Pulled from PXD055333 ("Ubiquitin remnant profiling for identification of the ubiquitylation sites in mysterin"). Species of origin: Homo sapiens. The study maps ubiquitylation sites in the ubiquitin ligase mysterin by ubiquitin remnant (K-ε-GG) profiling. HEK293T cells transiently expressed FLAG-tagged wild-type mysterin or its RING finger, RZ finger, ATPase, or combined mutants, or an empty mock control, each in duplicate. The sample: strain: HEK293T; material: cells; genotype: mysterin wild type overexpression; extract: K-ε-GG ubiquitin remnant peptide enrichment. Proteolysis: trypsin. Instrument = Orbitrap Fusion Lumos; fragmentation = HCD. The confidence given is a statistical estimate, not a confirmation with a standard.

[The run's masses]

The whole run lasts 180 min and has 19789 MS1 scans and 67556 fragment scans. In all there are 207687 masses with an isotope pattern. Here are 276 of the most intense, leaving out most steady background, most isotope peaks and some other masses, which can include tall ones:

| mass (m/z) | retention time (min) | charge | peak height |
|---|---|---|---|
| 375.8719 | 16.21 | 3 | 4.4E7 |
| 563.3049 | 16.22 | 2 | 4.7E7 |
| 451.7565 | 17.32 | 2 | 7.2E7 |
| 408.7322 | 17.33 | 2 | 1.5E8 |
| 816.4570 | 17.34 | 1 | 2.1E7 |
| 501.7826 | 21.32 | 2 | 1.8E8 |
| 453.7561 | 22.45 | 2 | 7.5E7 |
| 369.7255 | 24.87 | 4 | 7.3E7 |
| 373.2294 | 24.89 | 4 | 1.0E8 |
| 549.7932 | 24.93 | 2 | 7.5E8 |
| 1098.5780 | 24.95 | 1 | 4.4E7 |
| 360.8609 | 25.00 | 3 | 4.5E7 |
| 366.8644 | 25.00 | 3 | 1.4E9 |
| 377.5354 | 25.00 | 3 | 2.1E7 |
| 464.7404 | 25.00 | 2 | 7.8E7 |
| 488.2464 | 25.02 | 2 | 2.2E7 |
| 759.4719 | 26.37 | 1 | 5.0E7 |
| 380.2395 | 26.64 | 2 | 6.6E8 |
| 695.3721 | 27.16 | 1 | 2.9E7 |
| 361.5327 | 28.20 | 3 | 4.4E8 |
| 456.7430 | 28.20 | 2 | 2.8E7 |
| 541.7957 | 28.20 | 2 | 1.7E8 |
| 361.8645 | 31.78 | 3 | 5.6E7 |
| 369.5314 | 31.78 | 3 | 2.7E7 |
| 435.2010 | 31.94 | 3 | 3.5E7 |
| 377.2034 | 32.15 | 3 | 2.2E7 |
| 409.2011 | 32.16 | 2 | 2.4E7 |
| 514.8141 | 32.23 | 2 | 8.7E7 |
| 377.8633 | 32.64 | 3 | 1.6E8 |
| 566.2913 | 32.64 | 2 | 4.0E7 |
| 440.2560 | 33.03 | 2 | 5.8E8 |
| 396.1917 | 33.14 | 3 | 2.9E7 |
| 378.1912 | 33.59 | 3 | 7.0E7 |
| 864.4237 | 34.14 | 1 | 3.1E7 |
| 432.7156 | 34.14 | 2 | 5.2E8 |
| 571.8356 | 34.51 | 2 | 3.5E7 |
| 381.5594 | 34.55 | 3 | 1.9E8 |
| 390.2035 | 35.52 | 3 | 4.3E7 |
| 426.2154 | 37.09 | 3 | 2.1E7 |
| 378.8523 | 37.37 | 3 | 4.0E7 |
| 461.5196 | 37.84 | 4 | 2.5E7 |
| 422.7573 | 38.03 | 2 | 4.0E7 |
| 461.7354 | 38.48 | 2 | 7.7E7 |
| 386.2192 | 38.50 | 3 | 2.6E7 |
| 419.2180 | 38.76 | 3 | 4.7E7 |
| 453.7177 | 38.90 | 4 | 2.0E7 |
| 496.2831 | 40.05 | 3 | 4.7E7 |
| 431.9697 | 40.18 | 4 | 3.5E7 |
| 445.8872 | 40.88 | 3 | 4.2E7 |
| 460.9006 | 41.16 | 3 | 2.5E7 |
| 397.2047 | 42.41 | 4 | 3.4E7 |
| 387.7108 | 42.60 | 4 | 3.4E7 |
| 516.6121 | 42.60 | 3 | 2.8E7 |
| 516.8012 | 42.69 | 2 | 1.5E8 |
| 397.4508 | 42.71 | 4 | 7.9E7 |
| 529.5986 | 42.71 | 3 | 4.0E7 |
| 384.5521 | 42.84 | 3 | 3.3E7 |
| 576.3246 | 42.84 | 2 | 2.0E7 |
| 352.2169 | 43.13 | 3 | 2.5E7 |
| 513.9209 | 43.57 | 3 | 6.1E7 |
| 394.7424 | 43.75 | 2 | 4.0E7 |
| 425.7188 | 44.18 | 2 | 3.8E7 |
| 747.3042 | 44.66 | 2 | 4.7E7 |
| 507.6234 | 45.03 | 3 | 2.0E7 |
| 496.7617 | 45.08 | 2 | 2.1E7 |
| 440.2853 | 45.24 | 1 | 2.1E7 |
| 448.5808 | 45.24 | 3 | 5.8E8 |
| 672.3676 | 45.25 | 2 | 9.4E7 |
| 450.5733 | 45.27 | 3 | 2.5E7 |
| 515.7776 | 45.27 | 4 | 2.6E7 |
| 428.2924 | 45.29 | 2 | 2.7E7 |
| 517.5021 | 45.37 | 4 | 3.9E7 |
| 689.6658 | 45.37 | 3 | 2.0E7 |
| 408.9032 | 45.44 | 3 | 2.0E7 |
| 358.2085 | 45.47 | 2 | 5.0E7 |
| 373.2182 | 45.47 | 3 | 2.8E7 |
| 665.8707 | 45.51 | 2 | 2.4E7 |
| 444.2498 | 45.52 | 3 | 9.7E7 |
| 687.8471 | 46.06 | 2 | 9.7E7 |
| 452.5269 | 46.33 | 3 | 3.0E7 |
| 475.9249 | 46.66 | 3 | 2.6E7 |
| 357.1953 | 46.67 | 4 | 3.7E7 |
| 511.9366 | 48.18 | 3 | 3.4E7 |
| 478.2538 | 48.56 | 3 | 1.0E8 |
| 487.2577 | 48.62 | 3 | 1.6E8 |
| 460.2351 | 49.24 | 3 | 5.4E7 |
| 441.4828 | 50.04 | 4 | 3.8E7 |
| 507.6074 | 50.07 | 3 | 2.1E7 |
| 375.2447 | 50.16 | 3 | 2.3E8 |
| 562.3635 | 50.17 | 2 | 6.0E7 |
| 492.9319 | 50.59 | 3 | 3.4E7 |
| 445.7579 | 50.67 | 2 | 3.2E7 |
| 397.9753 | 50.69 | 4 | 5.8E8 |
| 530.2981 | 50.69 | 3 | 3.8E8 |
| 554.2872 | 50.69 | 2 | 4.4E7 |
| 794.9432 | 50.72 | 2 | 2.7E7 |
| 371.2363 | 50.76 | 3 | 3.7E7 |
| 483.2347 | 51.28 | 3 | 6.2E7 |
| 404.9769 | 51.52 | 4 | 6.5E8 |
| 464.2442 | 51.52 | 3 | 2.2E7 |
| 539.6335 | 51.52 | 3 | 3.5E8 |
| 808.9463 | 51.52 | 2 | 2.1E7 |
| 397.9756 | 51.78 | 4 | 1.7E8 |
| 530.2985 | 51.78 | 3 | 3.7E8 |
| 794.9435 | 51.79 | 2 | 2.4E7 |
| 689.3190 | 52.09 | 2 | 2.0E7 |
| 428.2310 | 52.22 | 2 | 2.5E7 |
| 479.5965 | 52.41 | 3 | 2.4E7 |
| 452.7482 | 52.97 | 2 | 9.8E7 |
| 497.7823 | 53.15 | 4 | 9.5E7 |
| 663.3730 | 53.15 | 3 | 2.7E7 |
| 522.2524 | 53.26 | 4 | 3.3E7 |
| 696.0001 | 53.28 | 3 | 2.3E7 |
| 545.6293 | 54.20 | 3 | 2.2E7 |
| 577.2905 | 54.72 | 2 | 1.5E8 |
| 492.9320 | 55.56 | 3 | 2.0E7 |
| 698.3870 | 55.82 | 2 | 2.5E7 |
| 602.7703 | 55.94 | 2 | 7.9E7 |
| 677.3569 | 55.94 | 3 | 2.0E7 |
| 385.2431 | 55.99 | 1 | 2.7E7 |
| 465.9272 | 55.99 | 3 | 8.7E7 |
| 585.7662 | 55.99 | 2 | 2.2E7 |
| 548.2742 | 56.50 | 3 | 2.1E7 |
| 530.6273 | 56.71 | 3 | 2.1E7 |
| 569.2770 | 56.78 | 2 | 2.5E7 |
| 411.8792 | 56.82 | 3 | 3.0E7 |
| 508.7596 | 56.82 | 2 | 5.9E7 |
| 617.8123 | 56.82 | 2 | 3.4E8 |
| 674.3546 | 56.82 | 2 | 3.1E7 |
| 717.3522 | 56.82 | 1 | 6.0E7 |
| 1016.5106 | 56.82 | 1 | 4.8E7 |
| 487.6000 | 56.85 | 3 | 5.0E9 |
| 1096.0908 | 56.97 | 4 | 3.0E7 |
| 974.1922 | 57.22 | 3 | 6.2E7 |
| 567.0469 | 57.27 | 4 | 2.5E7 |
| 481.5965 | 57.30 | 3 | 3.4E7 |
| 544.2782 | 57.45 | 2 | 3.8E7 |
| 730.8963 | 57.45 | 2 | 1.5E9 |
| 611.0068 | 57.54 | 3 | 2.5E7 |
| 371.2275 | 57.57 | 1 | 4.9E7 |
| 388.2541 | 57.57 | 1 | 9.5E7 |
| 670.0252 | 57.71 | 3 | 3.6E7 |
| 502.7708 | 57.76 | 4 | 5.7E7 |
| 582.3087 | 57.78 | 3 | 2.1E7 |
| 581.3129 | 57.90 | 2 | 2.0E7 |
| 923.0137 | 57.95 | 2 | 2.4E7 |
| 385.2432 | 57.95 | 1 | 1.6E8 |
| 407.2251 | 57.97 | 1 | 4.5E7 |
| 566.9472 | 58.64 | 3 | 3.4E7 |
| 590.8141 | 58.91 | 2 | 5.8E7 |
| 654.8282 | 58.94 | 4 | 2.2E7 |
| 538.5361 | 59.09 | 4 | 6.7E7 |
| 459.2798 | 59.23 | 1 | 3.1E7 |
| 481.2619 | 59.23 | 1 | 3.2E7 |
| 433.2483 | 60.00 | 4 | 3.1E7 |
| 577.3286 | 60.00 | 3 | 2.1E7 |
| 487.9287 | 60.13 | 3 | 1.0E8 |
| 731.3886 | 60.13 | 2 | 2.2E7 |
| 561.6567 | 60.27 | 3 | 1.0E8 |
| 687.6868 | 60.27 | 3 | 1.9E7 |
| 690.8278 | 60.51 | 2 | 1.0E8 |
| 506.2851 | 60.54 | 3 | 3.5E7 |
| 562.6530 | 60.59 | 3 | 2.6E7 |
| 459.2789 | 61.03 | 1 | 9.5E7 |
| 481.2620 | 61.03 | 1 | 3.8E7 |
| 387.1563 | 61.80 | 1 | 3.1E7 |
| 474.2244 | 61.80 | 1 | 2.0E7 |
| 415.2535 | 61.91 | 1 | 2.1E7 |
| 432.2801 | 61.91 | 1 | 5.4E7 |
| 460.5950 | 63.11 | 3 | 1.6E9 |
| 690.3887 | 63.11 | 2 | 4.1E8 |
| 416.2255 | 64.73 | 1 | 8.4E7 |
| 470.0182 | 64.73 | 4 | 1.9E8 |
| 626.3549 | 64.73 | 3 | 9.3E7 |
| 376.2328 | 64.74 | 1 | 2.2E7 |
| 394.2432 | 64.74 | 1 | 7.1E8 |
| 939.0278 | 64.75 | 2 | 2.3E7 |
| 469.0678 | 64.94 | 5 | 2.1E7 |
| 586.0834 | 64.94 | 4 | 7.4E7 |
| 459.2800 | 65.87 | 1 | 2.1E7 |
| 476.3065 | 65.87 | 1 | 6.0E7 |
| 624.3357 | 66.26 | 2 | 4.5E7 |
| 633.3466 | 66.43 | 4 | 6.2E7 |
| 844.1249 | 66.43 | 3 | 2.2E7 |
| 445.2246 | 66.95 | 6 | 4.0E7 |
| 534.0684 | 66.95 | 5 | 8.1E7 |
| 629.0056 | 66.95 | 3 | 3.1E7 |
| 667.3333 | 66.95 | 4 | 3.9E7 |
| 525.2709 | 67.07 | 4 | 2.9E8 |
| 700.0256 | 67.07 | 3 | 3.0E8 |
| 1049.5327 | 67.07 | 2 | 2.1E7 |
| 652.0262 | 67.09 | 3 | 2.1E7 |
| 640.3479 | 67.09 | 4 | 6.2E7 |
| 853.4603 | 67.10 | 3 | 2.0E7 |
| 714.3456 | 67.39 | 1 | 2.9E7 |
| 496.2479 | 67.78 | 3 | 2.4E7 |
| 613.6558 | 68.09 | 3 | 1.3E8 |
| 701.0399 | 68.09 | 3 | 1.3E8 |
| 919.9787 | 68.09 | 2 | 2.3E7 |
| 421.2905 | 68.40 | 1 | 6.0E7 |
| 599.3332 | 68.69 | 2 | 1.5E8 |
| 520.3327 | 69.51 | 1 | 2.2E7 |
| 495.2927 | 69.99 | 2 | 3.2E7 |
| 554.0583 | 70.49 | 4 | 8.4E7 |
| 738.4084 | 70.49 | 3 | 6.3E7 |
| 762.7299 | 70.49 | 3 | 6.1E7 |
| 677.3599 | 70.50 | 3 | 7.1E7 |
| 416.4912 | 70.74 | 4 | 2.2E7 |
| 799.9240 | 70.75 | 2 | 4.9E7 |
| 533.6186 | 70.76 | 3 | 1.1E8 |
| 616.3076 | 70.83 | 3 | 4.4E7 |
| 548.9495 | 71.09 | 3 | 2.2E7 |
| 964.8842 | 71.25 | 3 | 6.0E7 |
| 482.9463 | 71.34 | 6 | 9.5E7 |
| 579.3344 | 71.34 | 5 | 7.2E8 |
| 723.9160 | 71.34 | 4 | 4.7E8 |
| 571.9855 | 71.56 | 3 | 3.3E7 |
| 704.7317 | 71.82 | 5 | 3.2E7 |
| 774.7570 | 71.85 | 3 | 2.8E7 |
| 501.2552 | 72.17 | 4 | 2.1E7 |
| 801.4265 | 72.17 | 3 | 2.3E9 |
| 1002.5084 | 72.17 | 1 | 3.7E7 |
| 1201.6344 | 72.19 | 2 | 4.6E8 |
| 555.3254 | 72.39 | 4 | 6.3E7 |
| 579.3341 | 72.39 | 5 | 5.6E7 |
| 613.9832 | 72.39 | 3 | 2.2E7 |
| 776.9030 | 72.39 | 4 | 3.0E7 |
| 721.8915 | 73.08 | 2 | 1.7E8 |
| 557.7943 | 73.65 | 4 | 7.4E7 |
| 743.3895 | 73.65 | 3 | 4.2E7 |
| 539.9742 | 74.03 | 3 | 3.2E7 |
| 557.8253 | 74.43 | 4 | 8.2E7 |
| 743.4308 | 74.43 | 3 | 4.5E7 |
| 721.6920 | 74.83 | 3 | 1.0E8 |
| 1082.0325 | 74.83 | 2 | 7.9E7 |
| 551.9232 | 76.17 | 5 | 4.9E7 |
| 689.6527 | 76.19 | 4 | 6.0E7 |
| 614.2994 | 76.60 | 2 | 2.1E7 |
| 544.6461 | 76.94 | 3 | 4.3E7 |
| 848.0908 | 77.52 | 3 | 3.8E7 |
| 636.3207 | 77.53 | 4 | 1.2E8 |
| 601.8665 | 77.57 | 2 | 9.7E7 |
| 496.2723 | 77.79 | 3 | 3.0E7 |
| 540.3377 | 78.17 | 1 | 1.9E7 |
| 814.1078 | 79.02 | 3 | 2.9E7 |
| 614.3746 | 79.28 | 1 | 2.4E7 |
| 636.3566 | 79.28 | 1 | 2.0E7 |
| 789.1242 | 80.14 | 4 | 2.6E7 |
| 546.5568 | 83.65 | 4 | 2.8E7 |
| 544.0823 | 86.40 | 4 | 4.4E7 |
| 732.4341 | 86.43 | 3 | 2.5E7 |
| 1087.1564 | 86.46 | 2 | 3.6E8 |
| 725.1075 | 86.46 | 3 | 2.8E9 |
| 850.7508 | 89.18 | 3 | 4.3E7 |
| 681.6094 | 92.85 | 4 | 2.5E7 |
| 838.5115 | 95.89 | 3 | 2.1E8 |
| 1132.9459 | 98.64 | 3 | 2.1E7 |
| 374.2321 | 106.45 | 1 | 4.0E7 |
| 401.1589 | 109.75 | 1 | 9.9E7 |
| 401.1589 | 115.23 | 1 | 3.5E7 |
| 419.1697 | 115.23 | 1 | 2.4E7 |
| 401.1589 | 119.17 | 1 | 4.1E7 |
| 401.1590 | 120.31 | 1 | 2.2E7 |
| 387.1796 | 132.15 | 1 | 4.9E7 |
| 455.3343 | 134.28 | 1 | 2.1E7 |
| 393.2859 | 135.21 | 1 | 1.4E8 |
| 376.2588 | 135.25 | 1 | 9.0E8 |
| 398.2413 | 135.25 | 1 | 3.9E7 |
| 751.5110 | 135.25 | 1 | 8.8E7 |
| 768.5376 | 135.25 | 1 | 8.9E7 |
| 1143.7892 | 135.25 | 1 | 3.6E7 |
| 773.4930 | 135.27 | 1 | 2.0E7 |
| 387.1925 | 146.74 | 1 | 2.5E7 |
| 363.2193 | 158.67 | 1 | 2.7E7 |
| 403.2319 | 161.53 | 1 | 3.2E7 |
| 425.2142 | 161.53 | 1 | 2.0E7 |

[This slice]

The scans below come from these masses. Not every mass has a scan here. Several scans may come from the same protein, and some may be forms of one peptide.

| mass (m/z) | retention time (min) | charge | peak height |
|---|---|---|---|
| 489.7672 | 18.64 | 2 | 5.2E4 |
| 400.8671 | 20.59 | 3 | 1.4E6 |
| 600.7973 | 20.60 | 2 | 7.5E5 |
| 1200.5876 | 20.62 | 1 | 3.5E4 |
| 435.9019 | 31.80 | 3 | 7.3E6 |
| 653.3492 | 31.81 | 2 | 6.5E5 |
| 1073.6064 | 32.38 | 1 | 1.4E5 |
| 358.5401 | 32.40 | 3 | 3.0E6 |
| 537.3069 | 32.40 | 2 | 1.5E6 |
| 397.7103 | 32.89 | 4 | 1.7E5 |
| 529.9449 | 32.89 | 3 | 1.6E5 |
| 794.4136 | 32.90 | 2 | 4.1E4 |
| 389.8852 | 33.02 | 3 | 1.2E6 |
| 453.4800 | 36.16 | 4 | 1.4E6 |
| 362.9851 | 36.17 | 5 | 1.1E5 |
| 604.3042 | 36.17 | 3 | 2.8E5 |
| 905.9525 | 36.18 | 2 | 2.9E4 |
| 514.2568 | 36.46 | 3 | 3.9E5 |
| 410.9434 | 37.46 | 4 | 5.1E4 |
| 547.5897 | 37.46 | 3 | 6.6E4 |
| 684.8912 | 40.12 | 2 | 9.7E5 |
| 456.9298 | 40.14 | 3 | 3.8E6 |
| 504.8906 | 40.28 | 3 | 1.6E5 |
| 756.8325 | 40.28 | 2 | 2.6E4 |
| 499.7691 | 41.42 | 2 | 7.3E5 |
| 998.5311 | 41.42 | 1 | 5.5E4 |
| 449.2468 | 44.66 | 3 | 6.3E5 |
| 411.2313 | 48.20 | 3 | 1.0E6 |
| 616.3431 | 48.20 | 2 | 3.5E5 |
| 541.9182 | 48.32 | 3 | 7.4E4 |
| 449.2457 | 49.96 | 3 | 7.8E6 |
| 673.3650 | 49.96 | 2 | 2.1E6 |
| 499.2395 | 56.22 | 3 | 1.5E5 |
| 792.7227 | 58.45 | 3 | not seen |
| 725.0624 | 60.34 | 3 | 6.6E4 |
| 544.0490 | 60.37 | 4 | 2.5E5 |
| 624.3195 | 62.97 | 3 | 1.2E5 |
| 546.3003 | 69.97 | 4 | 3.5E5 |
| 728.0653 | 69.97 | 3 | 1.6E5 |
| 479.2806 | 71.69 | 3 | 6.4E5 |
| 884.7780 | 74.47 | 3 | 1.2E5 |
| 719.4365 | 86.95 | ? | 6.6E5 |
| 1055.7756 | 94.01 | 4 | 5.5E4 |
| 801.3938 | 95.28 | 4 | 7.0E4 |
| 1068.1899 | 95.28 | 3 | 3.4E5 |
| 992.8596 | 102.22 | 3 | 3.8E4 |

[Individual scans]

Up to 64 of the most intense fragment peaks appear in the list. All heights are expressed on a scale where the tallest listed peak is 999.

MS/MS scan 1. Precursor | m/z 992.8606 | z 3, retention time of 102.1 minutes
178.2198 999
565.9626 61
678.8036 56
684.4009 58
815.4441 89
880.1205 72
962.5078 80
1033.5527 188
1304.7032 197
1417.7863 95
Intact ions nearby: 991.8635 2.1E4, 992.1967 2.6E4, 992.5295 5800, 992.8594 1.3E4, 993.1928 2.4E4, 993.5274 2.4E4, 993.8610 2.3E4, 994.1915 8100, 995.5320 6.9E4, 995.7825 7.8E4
Fragment annotation: {"684.4009": "y(6)", "815.4441": "y(7) +M", "962.5078": "y(8) +F", "1033.5527": "y(9) +A", "1304.7032": "y(12) +GTI", "1417.7863": "y(13) +L"}
Plausible peptides:
#1 LASK(+114.04)GTGAGEFQGQLLGTIAFMAPEVLR - toss-up, 60%
#2 anything else - toss-up, 40%
Protein: Mitogen-activated protein kinase kinase kinase 1 (MAP3K1, Q13233), if the peptide is right

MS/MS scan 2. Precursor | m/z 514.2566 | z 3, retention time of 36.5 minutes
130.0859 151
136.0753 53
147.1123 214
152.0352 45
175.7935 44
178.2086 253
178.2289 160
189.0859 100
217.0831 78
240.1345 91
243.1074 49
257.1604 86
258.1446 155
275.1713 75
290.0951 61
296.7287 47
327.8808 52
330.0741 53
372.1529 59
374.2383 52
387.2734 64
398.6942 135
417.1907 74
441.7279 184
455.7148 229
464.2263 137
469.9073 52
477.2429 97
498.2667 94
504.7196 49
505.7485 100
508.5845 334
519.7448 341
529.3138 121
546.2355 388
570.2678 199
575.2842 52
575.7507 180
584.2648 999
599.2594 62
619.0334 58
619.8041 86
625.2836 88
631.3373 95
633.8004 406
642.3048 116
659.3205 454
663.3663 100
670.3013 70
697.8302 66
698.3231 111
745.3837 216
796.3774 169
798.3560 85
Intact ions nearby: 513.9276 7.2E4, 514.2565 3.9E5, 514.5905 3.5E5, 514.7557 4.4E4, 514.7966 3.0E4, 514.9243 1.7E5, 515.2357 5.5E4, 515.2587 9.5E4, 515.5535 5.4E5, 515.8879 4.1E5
Fragment annotation: {"147.1123": "y(1) +K", "275.1713": "y(2) +Q", "374.2383": "y(3) +V", "631.3373": "y(5) +QE", "745.3837": "y(6) +N", "441.7279": "y(7)++ +H", "498.2667": "y(8)++ +L", "417.1907": "b(3) +RME", "546.2355": "b(4) +E", "659.3205": "b(5) +L", "796.3774": "b(6) +H", "398.6942": "b(6)++", "455.7148": "b(7)++ +N", "519.7448": "b(8)++ +Q", "584.2648": "b(9)++ +E", "633.8004": "b(10)++ +V", "697.8302": "b(11)++ +Q", "130.0859": "y(1)-NH3", "257.1604": "y(2)-H2O", "258.1446": "y(2)-NH3", "575.7507": "b(9)-NH3++", "625.2836": "b(10)-NH3++", "508.5845": "prec-NH3+++", "243.1074": "internal NQ", "372.1529": "internal NQE"}
Plausible peptides:
#1 RMEELHNQEVQK - near certain, 99%
Protein: Non-POU domain-containing octamer-binding protein (NONO, Q15233)

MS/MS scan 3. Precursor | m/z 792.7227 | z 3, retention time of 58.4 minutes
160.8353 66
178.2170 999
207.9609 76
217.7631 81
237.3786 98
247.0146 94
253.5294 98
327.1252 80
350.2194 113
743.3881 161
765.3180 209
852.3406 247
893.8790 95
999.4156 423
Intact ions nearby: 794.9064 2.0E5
Fragment annotation: {"765.3180": "y(6)", "852.3406": "y(7) +S", "999.4156": "y(8) +F", "350.2194": "b(3) +VIH"}
Plausible peptides:
#1 VIHVAGK(+114.04)ETTNIFSNC(+57.02)GC(+57.02)VR - toss-up, 60%
#2 anything else - toss-up, 40%
Protein: Ataxin-10 (ATXN10, Q9UBB4), if the peptide is right

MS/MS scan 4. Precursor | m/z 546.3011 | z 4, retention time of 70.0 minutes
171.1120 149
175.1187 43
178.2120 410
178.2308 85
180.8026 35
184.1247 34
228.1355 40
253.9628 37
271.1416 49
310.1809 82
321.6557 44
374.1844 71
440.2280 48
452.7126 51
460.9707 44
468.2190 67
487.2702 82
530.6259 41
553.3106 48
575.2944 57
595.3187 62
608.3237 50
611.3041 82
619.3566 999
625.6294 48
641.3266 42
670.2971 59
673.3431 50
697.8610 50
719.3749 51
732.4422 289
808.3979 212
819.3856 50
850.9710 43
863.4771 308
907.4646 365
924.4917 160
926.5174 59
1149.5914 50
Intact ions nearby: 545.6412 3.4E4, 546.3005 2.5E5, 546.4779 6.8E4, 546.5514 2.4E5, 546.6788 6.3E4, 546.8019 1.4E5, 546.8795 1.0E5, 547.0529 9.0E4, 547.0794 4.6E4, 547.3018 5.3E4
Fragment annotation: {"175.1187": "y(1) +R", "619.3566": "y(5)", "310.1809": "y(5)++", "732.4422": "y(6) +L", "863.4771": "y(7) +M", "553.3106": "y(8)++ +K(+114.04)", "171.1120": "b(2) +GL", "228.1355": "b(3) +G", "907.4646": "b(10)", "374.1844": "internal K(+114.04)M", "487.2702": "internal K(+114.04)ML"}
Plausible peptides:
#1 GLGATTHPTAAVK(+114.04)MLPTFVR - very likely, 90%
Protein: Hexokinase-2 (HK2, P52789)

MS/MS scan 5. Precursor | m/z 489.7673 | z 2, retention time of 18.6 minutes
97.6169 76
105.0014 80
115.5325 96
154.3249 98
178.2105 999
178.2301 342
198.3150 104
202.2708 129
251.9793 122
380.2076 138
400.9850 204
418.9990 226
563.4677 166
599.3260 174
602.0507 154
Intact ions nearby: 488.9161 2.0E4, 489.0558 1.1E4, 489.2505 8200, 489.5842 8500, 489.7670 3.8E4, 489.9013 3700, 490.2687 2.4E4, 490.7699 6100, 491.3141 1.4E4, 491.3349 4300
Fragment annotation: {"599.3260": "y(5)", "380.2076": "b(2) +K(+114.04)H"}
Plausible peptides:
#1 K(+114.04)HPHFAK - toss-up, 60%
#2 anything else - toss-up, 40%
Protein: Hexokinase-2 (HK2, P52789), if the peptide is right

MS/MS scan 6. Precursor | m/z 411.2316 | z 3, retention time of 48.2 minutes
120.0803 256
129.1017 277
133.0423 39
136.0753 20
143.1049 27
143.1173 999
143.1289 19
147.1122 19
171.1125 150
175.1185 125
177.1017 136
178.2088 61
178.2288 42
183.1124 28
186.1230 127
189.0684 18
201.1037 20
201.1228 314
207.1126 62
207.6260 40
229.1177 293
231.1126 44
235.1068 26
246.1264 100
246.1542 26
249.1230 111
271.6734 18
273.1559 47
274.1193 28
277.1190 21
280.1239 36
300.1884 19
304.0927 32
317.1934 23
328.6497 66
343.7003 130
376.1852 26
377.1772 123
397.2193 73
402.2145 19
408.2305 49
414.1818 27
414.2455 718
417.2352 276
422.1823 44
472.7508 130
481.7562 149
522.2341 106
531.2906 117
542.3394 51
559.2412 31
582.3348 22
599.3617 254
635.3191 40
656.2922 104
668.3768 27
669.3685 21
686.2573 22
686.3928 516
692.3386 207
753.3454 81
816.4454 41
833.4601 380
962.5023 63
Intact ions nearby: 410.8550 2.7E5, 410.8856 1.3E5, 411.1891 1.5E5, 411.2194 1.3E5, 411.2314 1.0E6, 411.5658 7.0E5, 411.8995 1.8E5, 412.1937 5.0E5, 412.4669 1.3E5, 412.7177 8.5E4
Fragment annotation: {"175.1185": "y(1) +R", "246.1542": "y(2) +A", "317.1934": "y(3) +A", "414.2455": "y(4) +P", "207.6260": "y(4)++", "542.3394": "y(5) +K", "271.6734": "y(5)++", "599.3617": "y(6) +G", "686.3928": "y(7) +S", "343.7003": "y(7)++", "833.4601": "y(8) +F", "417.2352": "y(8)++", "962.5023": "y(9) +E", "481.7562": "y(9)++", "531.2906": "y(10)++ +V", "171.1125": "b(2) +GI", "397.2193": "y(4)-NH3", "582.3348": "y(6)-NH3", "668.3768": "y(7)-H2O", "669.3685": "y(7)-NH3", "408.2305": "y(8)-H2O++", "472.7508": "y(9)-H2O++", "143.1173": "a(2)", "186.1230": "internal GK", "201.1228": "internal VE-CO", "207.1126": "internal FS-CO", "229.1177": "internal VE", "235.1068": "internal FS", "249.1230": "internal EF-CO", "273.1559": "internal SGK", "277.1190": "internal EF", "376.1852": "internal VEF", "120.0803": "immonium F"}
Plausible peptides:
#1 GIVEFSGKPAAR - near certain, 99%
Protein: Non-POU domain-containing octamer-binding protein (NONO, Q15233)
Looks chimeric with: GFC(+57.02)LPPHC(+57.02)SR (3+, m/z 410.85): y(3) 422.1823, y(4) 559.2412, y(5) 656.2922, y(6) 753.3454

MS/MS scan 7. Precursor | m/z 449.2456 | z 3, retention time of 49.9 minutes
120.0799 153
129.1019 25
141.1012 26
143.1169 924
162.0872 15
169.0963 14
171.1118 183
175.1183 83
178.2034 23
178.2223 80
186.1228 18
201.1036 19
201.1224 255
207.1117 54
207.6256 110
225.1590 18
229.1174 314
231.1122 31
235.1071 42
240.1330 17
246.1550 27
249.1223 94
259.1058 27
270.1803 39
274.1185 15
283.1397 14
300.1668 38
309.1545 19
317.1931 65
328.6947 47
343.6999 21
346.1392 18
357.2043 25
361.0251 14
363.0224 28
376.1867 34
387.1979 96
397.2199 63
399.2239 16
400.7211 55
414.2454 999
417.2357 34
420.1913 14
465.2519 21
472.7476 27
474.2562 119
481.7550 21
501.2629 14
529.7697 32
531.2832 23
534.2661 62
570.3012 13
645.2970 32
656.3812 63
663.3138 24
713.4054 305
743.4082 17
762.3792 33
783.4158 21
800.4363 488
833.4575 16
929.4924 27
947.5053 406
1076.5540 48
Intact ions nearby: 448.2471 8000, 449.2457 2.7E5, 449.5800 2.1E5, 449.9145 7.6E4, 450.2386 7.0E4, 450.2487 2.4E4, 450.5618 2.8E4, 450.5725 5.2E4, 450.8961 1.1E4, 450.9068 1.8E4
Relative to scan 6, the neutral mass is about 114.04 Da heavier. The peaks in common include scan 6's b(2), y(1), y(2), y(3), y(4) and y(4)++. Moved by the same mass, divided by the ion's charge: that scan's y(5) to 656.3812, y(5)++ to 328.6947, y(6) to 713.4054, y(7) to 800.4363, y(7)++ to 400.7211.
Fragment annotation: {"175.1183": "y(1) +R", "246.1550": "y(2) +A", "317.1931": "y(3) +A", "414.2454": "y(4) +P", "207.6256": "y(4)++", "656.3812": "y(5) +K(+114.04)", "328.6947": "y(5)++", "713.4054": "y(6) +G", "357.2043": "y(6)++", "800.4363": "y(7) +S", "400.7211": "y(7)++", "947.5053": "y(8) +F", "474.2562": "y(8)++", "1076.5540": "y(9) +E", "171.1118": "b(2) +GI", "270.1803": "b(3) +V", "399.2239": "b(4) +E", "300.1668": "y(3)-NH3", "397.2199": "y(4)-NH3", "783.4158": "y(7)-NH3", "929.4924": "y(8)-H2O", "465.2519": "y(8)-H2O++", "529.7697": "y(9)-H2O++", "143.1169": "a(2)", "141.1012": "internal PA-CO", "169.0963": "internal PA", "201.1224": "internal VE-CO", "207.1117": "internal FS-CO", "229.1174": "internal VE", "235.1071": "internal FS", "240.1330": "internal PAA", "376.1867": "internal VEF", "387.1979": "internal SGK(+114.04)", "534.2661": "internal FSGK(+114.04)", "120.0799": "immonium F"}
Plausible peptides:
#1 GIVEFSGK(+114.04)PAAR - near certain, 99%
Protein: Non-POU domain-containing octamer-binding protein (NONO, Q15233)

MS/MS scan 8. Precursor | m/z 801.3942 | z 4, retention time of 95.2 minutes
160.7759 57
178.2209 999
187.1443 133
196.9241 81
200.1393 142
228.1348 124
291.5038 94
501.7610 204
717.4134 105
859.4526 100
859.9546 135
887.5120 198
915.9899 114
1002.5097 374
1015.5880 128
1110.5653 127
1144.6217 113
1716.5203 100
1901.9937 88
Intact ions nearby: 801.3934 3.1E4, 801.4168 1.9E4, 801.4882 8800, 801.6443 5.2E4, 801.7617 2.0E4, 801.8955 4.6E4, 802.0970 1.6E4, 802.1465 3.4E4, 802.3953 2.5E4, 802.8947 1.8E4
Fragment annotation: {"187.1443": "y(3)++ +LLK", "717.4134": "y(7)", "887.5120": "y(9) +GL", "1015.5880": "y(10) +Q", "1144.6217": "y(11) +E", "859.4526": "y(15)++", "915.9899": "y(16)++ +I", "228.1348": "b(2) +NL", "200.1393": "a(2)", "859.9546": "y(15)++ iso1"}
Plausible peptides:
#1 NLTEDNSQNQDLIAK(+114.04)MEEQGLADASLLK - very likely, 90%
Protein: Ataxin-10 (ATXN10, Q9UBB4)

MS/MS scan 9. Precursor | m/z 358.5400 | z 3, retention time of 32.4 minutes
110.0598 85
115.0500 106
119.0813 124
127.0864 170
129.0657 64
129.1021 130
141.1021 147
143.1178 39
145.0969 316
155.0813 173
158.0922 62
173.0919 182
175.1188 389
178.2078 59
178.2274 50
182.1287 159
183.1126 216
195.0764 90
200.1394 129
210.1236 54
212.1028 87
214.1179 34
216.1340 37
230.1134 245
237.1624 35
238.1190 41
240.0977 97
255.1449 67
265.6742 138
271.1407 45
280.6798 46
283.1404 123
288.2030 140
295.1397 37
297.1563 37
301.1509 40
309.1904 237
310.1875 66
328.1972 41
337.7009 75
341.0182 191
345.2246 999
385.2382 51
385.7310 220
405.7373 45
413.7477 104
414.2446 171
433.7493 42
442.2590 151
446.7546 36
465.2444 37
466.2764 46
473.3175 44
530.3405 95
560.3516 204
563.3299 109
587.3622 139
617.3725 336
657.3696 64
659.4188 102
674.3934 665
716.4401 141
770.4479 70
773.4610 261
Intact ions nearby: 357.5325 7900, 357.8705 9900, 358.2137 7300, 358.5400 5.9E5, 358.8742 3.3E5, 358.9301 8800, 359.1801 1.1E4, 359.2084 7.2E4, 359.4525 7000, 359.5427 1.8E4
Fragment annotation: {"175.1188": "y(1) +R", "288.2030": "y(2) +I", "345.2246": "y(3) +G", "587.3622": "y(4) +K(+114.04)", "674.3934": "y(5) +S", "337.7009": "y(5)++", "773.4610": "y(6) +V", "173.0919": "b(2) +AT", "301.1509": "b(3) +Q", "158.0922": "y(1)-NH3", "328.1972": "y(3)-NH3", "657.3696": "y(5)-NH3", "442.2590": "y(7)-H2O++", "155.0813": "b(2)-H2O", "283.1404": "b(3)-H2O", "145.0969": "a(2)", "212.1028": "internal TQ-H2O", "230.1134": "internal TQ"}
Plausible peptides:
#1 ATQVSK(+114.04)GIR - near certain, 99%
Protein: Gelsolin (GSN, P06396)

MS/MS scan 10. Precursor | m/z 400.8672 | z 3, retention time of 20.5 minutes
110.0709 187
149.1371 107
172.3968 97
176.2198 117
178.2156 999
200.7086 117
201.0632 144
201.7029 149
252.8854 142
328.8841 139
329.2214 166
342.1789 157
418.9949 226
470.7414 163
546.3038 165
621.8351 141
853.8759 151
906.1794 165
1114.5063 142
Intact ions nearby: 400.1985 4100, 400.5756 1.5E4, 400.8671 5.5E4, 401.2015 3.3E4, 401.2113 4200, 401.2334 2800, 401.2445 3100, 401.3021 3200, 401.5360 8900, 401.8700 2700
Fragment annotation: {"546.3038": "y(3) +K(+114.04)ER", "342.1789": "y(4)++ +H", "470.7414": "y(6)-H2O++", "110.0709": "immonium H"}
Plausible peptides:
#1 NQQFHK(+114.04)ER - very likely, 90%
Protein: Non-POU domain-containing octamer-binding protein (NONO, Q15233)

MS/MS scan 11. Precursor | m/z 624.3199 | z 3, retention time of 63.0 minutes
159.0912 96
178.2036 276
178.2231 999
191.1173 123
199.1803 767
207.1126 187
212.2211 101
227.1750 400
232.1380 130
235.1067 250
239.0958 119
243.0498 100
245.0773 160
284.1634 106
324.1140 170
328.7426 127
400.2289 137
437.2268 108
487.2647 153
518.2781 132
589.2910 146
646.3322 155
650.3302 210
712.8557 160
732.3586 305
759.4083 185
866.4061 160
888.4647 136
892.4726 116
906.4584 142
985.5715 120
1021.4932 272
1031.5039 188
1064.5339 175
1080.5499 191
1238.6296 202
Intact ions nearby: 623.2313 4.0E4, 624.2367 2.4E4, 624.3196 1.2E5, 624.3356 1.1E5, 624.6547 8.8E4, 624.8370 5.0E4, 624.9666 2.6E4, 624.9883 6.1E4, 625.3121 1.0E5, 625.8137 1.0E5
Fragment annotation: {"400.2289": "y(3) +PQR", "487.2647": "y(4) +S", "650.3302": "y(5) +Y", "892.4726": "y(6) +K(+114.04)", "1080.5499": "y(8) +ST", "1238.6296": "y(10) +GT", "712.8557": "y(11)++ +W", "235.1067": "b(2) +YA", "207.1126": "a(2)", "159.0912": "immonium W"}
Plausible peptides:
#1 YALVWGTSTK(+114.04)YSPQR - near certain, 99%
Protein: Developmentally-regulated GTP-binding protein 2 (DRG2, P55039)

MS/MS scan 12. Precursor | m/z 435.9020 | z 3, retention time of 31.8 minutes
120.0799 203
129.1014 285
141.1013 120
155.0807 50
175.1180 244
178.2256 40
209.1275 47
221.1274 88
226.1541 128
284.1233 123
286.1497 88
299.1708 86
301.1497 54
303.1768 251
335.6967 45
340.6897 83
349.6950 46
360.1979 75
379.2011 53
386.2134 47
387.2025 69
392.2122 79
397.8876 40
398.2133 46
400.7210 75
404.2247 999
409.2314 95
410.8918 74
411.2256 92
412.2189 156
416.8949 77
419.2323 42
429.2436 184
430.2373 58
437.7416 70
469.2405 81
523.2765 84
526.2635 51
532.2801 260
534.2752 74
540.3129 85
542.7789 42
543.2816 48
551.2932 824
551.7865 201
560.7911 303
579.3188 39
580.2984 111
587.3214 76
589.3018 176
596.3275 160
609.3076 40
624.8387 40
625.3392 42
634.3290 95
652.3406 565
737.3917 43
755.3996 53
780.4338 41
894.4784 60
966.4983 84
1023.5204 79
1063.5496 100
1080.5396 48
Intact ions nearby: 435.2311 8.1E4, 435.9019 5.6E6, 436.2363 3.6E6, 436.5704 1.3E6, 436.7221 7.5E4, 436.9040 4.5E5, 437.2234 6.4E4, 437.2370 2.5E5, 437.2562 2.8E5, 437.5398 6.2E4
Fragment annotation: {"175.1180": "y(1) +R", "303.1768": "y(2) +Q", "404.2247": "y(3) +T", "551.2932": "y(4) +F", "652.3406": "y(5) +T", "894.4784": "y(6) +K(+114.04)", "1023.5204": "y(7) +E", "1080.5396": "y(8) +G", "589.3018": "y(9)++ +P", "226.1541": "b(2) +KP", "412.2189": "b(4) +GE", "755.3996": "b(6) +K(+114.04)T", "286.1497": "y(2)-NH3", "386.2134": "y(3)-H2O", "387.2025": "y(3)-NH3", "634.3290": "y(5)-H2O", "580.2984": "y(9)-H2O++", "209.1275": "b(2)-NH3", "737.3917": "b(6)-H2O", "155.0807": "internal PG", "284.1233": "internal PGE", "526.2635": "internal PGEK(+114.04)", "120.0799": "immonium F"}
Plausible peptides:
#1 KPGEK(+114.04)TFTQR - near certain, 99%
Protein: Non-POU domain-containing octamer-binding protein (NONO, Q15233)

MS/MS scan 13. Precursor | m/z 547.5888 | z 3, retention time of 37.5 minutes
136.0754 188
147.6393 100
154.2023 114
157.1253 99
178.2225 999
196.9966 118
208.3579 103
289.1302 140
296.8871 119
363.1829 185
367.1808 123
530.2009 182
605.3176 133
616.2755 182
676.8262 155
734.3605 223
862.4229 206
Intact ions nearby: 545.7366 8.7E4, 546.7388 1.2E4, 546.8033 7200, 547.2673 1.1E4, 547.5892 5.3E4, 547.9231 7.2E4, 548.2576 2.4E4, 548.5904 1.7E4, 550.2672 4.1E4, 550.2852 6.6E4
Fragment annotation: {"363.1829": "y(3) +MGR", "605.3176": "y(4) +K(+114.04)", "734.3605": "y(5) +E", "862.4229": "y(6) +Q", "676.8262": "y(10)++", "289.1302": "b(2) +KC(+57.02)", "616.2755": "b(5) +PTE", "136.0754": "immonium Y"}
Plausible peptides:
#1 KC(+57.02)PTEYQEK(+114.04)MGR - near certain, 99%
Protein: G-protein coupled receptor-associated protein LMBRD2 (LMBRD2, Q68DH5)

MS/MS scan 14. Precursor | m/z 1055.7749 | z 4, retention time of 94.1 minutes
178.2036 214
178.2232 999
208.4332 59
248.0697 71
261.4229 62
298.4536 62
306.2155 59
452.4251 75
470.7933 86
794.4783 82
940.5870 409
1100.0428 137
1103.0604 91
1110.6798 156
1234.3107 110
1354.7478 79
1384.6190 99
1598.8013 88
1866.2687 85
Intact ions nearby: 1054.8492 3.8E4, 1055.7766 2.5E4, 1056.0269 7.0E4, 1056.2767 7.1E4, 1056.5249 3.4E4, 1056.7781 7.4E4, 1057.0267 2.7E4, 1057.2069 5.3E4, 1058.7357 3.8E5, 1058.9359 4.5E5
Fragment annotation: {"940.5870": "y(7)", "470.7933": "y(7)++", "1110.6798": "y(9) +GL", "1598.8013": "y(13)", "1100.0428": "y(18)++", "248.0697": "b(2) +C(+57.02)S", "794.4783": "internal PEK(+114.04)LVI"}
Plausible peptides:
#1 C(+57.02)SEGSFLLTTFPRPVTVEPM(+15.99)DQLDDEEGLPEK(+114.04)LVIK - toss-up, 55%
#2 anything else - toss-up, 45%
Protein: Non-POU domain-containing octamer-binding protein (NONO, Q15233), if the peptide is right

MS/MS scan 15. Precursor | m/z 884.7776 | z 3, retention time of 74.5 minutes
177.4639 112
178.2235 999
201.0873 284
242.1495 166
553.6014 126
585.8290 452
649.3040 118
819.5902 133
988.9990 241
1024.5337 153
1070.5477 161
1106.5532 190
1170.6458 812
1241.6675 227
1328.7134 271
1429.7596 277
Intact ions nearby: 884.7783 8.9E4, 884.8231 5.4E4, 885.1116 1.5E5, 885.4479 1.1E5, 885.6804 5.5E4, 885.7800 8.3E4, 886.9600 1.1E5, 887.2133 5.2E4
Fragment annotation: {"1170.6458": "y(10)", "585.8290": "y(10)++", "1241.6675": "y(11) +A", "1328.7134": "y(12) +S", "1429.7596": "y(13) +T", "988.9990": "y(18)++", "1070.5477": "y(19)++ +Y", "201.0873": "b(2) +EA", "242.1495": "internal IQ"}
Plausible peptides:
#1 EAIQAYSESLMTSAPK(+114.04)GSVLQEAK - likely, 70%
#2 EAIQAYSESLMTSAPKGSVLQEAK(+114.04) - long shot, 15%
Protein: Isoform 1 of Scavenger receptor class B member 1 (SCARB1, Q8WTV0-2) (or a close relative)

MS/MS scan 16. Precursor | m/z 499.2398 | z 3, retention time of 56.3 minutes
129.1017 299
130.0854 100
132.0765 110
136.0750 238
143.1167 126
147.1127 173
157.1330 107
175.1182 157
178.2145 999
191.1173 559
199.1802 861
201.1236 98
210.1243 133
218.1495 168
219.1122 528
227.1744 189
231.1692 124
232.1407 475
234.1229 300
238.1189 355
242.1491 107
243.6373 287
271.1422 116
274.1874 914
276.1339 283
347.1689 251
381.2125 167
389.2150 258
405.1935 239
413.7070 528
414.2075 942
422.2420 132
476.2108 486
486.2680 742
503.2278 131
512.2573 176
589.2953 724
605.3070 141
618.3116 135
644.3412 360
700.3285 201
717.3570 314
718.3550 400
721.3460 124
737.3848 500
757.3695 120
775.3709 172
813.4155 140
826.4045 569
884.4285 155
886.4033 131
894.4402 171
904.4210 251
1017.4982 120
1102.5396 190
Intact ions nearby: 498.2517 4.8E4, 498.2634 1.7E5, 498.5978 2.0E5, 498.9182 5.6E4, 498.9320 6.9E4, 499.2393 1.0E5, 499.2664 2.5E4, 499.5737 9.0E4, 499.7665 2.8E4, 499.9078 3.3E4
Fragment annotation: {"175.1182": "y(1) +R", "274.1874": "y(2) +V", "389.2150": "y(3) +D", "486.2680": "y(4) +P", "243.6373": "y(4)++", "644.3412": "y(6) +GT", "775.3709": "y(7) +M", "904.4210": "y(8) +E", "219.1122": "b(2) +FA", "721.3460": "b(5) +MK(+114.04)E", "757.3695": "y(7)-H2O", "886.4033": "y(8)-H2O", "191.1173": "a(2)", "503.2278": "internal MK(+114.04)E"}
Plausible peptides:
#1 FAMK(+114.04)EMGTPDVR - near certain, 99%
Protein: Large ribosomal subunit protein eL31 (RPL31, P62899)

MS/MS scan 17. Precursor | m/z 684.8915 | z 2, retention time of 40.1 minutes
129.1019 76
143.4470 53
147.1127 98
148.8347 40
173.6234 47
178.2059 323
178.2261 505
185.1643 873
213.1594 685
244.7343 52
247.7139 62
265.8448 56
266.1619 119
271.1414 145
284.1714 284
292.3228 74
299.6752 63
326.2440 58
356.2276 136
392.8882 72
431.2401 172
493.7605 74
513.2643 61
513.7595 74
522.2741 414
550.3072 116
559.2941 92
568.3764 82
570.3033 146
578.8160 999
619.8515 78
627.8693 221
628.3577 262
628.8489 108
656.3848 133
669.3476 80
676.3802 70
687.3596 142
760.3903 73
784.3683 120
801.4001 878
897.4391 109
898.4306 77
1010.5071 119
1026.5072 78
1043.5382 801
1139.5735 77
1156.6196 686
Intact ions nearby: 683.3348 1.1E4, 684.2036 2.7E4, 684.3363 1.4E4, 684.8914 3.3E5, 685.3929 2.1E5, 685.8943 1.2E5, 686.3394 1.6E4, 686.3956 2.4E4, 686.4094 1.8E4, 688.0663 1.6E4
Fragment annotation: {"147.1127": "y(1) +K", "284.1714": "y(2) +H", "431.2401": "y(3) +F", "559.2941": "y(4) +Q", "687.3596": "y(5) +Q", "801.4001": "y(6) +N", "1043.5382": "y(7) +K(+114.04)", "522.2741": "y(7)++", "1156.6196": "y(8) +I", "578.8160": "y(8)++", "213.1594": "b(2) +LV", "326.2440": "b(3) +I", "568.3764": "b(4) +K(+114.04)", "129.1019": "y(1)-H2O", "266.1619": "y(2)-H2O", "784.3683": "y(6)-NH3", "1026.5072": "y(7)-NH3", "513.7595": "y(7)-NH3++", "570.3033": "y(8)-NH3++", "185.1643": "a(2)", "676.3802": "prec-NH3++", "356.2276": "internal IK(+114.04)"}
Plausible peptides:
#1 LVIK(+114.04)NQQFHK - near certain, 99%
Protein: Non-POU domain-containing octamer-binding protein (NONO, Q15233)

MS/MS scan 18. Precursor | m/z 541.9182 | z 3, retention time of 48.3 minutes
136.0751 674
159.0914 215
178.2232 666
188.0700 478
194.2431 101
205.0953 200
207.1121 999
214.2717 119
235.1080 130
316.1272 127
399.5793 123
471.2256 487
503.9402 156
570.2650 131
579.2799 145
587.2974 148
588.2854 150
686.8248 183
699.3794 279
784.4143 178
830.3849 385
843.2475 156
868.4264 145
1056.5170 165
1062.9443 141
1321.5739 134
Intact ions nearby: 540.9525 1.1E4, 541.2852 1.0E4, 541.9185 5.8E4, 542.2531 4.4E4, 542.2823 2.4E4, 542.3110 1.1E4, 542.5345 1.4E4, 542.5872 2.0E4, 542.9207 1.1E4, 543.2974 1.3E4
Fragment annotation: {"205.0953": "y(1) +W", "830.3849": "y(6)", "587.2974": "y(8)++ +TK(+114.04)", "235.1080": "b(2) +AY", "588.2854": "b(9)++", "316.1272": "y(2)-H2O", "579.2799": "b(9)-H2O++", "207.1121": "a(2)", "136.0751": "immonium Y", "159.0914": "immonium W"}
Plausible peptides:
#1 AYDTTK(+114.04)QRPDEW - very likely, 90%
Protein: Isoform 3 of Phospholipid-transporting ATPase IA (ATP8A1, Q9Y2Q0-3) (or a close relative)

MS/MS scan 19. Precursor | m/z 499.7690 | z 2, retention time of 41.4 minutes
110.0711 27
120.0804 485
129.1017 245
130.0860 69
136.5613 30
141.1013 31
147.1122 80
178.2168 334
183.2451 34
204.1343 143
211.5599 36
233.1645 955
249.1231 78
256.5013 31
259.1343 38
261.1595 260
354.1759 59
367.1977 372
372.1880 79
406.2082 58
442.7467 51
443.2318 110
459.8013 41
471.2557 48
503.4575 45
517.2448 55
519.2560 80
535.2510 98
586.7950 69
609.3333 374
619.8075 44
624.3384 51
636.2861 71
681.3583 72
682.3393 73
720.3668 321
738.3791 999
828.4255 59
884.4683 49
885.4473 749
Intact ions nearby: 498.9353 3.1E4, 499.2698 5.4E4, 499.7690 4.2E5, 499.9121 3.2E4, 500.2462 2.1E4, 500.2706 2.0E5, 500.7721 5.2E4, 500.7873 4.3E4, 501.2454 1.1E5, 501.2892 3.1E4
Fragment annotation: {"147.1122": "y(1) +K", "204.1343": "y(2) +G", "367.1977": "y(3) +Y", "609.3333": "y(4) +K(+114.04)", "738.3791": "y(5) +E", "885.4473": "y(6) +F", "443.2318": "y(6)++", "261.1595": "b(2) +LF", "129.1017": "y(1)-H2O", "130.0860": "y(1)-NH3", "720.3668": "y(5)-H2O", "372.1880": "b(3)-H2O", "233.1645": "a(2)", "406.2082": "internal K(+114.04)Y", "519.2560": "internal FEK(+114.04)", "535.2510": "internal EK(+114.04)Y", "120.0804": "immonium F"}
Plausible peptides:
#1 LFEK(+114.04)YGK - near certain, 99%
Protein: Non-POU domain-containing octamer-binding protein (NONO, Q15233)

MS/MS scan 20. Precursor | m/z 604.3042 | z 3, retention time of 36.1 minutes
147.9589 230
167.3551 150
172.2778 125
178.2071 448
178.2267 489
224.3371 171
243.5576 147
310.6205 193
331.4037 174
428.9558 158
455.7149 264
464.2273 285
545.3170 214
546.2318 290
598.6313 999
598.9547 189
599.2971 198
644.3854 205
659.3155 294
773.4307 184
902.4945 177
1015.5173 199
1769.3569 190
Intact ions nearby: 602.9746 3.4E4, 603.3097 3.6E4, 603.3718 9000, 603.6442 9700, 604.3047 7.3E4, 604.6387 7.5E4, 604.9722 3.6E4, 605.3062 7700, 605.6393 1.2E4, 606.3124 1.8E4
Relative to scan 2, this peptide measures about 270.14 Da heavier. The peaks in common include scan 2's b(4), b(5) and b(7)++. Shifted by that mass: scan 2's y(2) to 545.3170 (y(3) here), y(3) to 644.3854 (y(4) here), y(6) to 1015.5173 (y(7) here).
Fragment annotation: {"545.3170": "y(3) +QK(+114.04)R", "644.3854": "y(4) +V", "773.4307": "y(5) +E", "1015.5173": "y(7) +NQ", "546.2318": "b(4)", "659.3155": "b(5) +L", "455.7149": "b(7)++ +HN", "598.6313": "prec-NH3+++"}
Plausible peptides:
#1 RMEELHNQEVQK(+114.04)R - near certain, 99%
Protein: Non-POU domain-containing octamer-binding protein (NONO, Q15233)

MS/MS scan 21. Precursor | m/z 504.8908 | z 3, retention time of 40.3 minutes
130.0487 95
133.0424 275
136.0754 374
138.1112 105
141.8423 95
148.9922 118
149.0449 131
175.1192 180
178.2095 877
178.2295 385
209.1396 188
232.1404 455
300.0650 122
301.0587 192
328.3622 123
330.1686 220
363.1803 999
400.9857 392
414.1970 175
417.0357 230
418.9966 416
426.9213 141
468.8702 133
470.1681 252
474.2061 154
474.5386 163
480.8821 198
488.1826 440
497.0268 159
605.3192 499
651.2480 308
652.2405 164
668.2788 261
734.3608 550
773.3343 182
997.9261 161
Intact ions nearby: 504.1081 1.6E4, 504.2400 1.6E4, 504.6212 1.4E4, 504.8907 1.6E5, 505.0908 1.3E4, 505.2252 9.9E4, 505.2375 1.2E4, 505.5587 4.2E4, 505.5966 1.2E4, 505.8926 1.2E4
Compared with scan 13, the neutral mass is about 128.09 Da lighter. Recurring here: scan 13's y(3), y(4) and y(5). Moved by the same mass: that scan's b(5) to 488.1826 (b(4) here).
Fragment annotation: {"175.1192": "y(1) +R", "232.1404": "y(2) +G", "363.1803": "y(3) +M", "605.3192": "y(4) +K(+114.04)", "734.3608": "y(5) +E", "488.1826": "b(4)", "651.2480": "b(5) +Y", "470.1681": "b(4)-H2O", "133.0424": "a(1)", "136.0754": "immonium Y"}
Plausible peptides:
#1 C(+57.02)PTEYQEK(+114.04)MGR - near certain, 99%
Protein: G-protein coupled receptor-associated protein LMBRD2 (LMBRD2, Q68DH5)

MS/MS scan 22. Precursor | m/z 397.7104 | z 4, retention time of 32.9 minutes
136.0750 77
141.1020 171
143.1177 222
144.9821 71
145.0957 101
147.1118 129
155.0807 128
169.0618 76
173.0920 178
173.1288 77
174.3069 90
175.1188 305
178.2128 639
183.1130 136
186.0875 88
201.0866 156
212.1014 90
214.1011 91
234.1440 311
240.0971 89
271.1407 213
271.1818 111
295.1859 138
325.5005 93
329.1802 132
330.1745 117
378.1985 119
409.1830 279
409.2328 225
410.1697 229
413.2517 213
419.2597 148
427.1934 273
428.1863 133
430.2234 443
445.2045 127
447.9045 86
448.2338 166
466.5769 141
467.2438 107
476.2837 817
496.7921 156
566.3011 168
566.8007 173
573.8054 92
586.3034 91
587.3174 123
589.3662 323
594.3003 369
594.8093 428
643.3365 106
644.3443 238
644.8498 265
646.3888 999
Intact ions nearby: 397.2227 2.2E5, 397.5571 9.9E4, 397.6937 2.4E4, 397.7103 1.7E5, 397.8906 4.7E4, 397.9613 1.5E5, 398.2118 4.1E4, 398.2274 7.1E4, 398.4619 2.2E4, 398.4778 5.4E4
Relative to scan 9, this peptide measures about 514.21 Da heavier. Shared peaks include scan 9's b(2) and y(1). Moved by the same mass, divided by the ion's charge: that scan's y(5)++ to 594.8093 (y(9)++ here).
Fragment annotation: {"175.1188": "y(1) +R", "430.2234": "y(7)++", "594.8093": "y(9)++ +SK(+114.04)", "644.3443": "y(10)++ +V", "173.0920": "b(2) +AT", "586.3034": "y(9)-NH3++", "155.0807": "b(2)-H2O", "145.0957": "a(2)", "644.8498": "y(10)++ iso1"}
Plausible peptides:
#1 ATQVSK(+114.04)GIRDNER - very likely, 90%
Protein: Gelsolin (GSN, P06396)

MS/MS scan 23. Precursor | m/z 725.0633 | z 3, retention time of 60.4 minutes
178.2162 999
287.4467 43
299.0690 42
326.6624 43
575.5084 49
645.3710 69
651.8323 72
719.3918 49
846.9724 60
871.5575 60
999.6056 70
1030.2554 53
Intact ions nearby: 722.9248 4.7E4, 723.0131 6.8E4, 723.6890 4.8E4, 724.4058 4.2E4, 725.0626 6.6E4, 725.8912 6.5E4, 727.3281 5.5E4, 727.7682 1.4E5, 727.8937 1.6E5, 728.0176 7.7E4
Fragment annotation: {"645.3710": "y(4)", "999.6056": "y(7) +QLL", "846.9724": "y(13)++", "651.8323": "b(11)++", "719.3918": "prec-NH3+++"}
Plausible peptides:
#1 TLEHLQLSHDQLLEVK(+114.04)R - very likely, 90%
Protein: Hexokinase-2 (HK2, P52789)

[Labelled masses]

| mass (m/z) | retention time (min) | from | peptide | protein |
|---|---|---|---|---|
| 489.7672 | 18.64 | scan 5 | K(+114.04)HPHFAK (uncertain) | HK2, if the peptide is right |
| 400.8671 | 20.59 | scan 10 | NQQFHK(+114.04)ER | NONO |
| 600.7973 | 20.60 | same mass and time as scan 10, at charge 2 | NQQFHK(+114.04)ER | NONO |
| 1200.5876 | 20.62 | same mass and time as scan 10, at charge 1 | NQQFHK(+114.04)ER | NONO |
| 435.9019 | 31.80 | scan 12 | KPGEK(+114.04)TFTQR | NONO |
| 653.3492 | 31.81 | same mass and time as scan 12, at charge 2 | KPGEK(+114.04)TFTQR | NONO |
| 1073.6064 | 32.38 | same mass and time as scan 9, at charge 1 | ATQVSK(+114.04)GIR | GSN |
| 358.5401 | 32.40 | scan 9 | ATQVSK(+114.04)GIR | GSN |
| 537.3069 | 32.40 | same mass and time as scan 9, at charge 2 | ATQVSK(+114.04)GIR | GSN |
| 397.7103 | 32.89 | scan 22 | ATQVSK(+114.04)GIRDNER | GSN |
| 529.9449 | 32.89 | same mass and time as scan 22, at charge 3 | ATQVSK(+114.04)GIRDNER | GSN |
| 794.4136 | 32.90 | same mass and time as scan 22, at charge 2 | ATQVSK(+114.04)GIRDNER | GSN |
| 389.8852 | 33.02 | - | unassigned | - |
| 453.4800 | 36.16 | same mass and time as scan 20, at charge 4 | RMEELHNQEVQK(+114.04)R | NONO |
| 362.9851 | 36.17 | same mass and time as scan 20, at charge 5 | RMEELHNQEVQK(+114.04)R | NONO |
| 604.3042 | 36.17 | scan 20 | RMEELHNQEVQK(+114.04)R | NONO |
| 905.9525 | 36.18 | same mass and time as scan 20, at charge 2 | RMEELHNQEVQK(+114.04)R | NONO |
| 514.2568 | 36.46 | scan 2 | RMEELHNQEVQK | NONO |
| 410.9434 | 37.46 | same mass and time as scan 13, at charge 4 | KC(+57.02)PTEYQEK(+114.04)MGR | LMBRD2 |
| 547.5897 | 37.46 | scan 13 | KC(+57.02)PTEYQEK(+114.04)MGR | LMBRD2 |
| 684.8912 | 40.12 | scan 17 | LVIK(+114.04)NQQFHK | NONO |
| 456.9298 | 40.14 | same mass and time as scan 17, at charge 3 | LVIK(+114.04)NQQFHK | NONO |
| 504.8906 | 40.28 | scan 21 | C(+57.02)PTEYQEK(+114.04)MGR | LMBRD2 |
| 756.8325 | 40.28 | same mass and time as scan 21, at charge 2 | C(+57.02)PTEYQEK(+114.04)MGR | LMBRD2 |
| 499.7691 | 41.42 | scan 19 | LFEK(+114.04)YGK | NONO |
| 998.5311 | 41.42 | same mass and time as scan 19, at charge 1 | LFEK(+114.04)YGK | NONO |
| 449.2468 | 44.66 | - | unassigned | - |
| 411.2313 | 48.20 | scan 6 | GIVEFSGKPAAR | NONO |
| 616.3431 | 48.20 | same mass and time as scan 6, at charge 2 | GIVEFSGKPAAR | NONO |
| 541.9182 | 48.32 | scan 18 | AYDTTK(+114.04)QRPDEW | ATP8A1 (or a close relative) |
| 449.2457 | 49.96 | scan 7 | GIVEFSGK(+114.04)PAAR | NONO |
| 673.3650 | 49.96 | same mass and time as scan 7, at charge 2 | GIVEFSGK(+114.04)PAAR | NONO |
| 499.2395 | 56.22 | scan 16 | FAMK(+114.04)EMGTPDVR | RPL31 |
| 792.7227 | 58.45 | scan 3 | VIHVAGK(+114.04)ETTNIFSNC(+57.02)GC(+57.02)VR (uncertain) | ATXN10, if the peptide is right |
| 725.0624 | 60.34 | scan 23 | TLEHLQLSHDQLLEVK(+114.04)R | HK2 |
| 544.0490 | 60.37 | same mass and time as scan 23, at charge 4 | TLEHLQLSHDQLLEVK(+114.04)R | HK2 |
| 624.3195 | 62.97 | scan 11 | YALVWGTSTK(+114.04)YSPQR | DRG2 |
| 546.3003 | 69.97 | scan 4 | GLGATTHPTAAVK(+114.04)MLPTFVR | HK2 |
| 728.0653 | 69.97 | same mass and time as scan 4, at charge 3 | GLGATTHPTAAVK(+114.04)MLPTFVR | HK2 |
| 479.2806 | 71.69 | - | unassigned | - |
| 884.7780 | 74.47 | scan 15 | EAIQAYSESLMTSAPK(+114.04)GSVLQEAK (site uncertain) | SCARB1 (or a close relative) |
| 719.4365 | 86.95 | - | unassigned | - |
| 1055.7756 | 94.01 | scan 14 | C(+57.02)SEGSFLLTTFPRPVTVEPM(+15.99)DQLDDEEGLPEK(+114.04)LVIK (uncertain) | NONO, if the peptide is right |
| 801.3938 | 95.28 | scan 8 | NLTEDNSQNQDLIAK(+114.04)MEEQGLADASLLK | ATXN10 |
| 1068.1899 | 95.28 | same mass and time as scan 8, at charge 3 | NLTEDNSQNQDLIAK(+114.04)MEEQGLADASLLK | ATXN10 |
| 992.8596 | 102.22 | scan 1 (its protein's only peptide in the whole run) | LASK(+114.04)GTGAGEFQGQLLGTIAFMAPEVLR (uncertain) | MAP3K1, if the peptide is right (rests on one peptide) |

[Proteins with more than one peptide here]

- Scans 2, 6, 7, 10, 12, 17, 19 and 20: 7 peptides of Non-POU domain-containing octamer-binding protein (NONO, Q15233). These scans cover residues 64-73, 93-99, 191-202, 240-251 and 325-337 of its 471 residues. Scan 14 may belong here too.
- Scans 4 and 23: 2 peptides of Hexokinase-2 (HK2, P52789). These scans cover residues 50-69 and 473-489 of its 917 residues. Scan 5 may belong here too.
- Scans 9 and 22: 2 peptides of Gelsolin (GSN, P06396). These scans cover residues 240-252 of its 782 residues.
- Scans 13 and 21: 2 peptides of G-protein coupled receptor-associated protein LMBRD2 (LMBRD2, Q68DH5). These scans cover residues 274-285 of its 695 residues.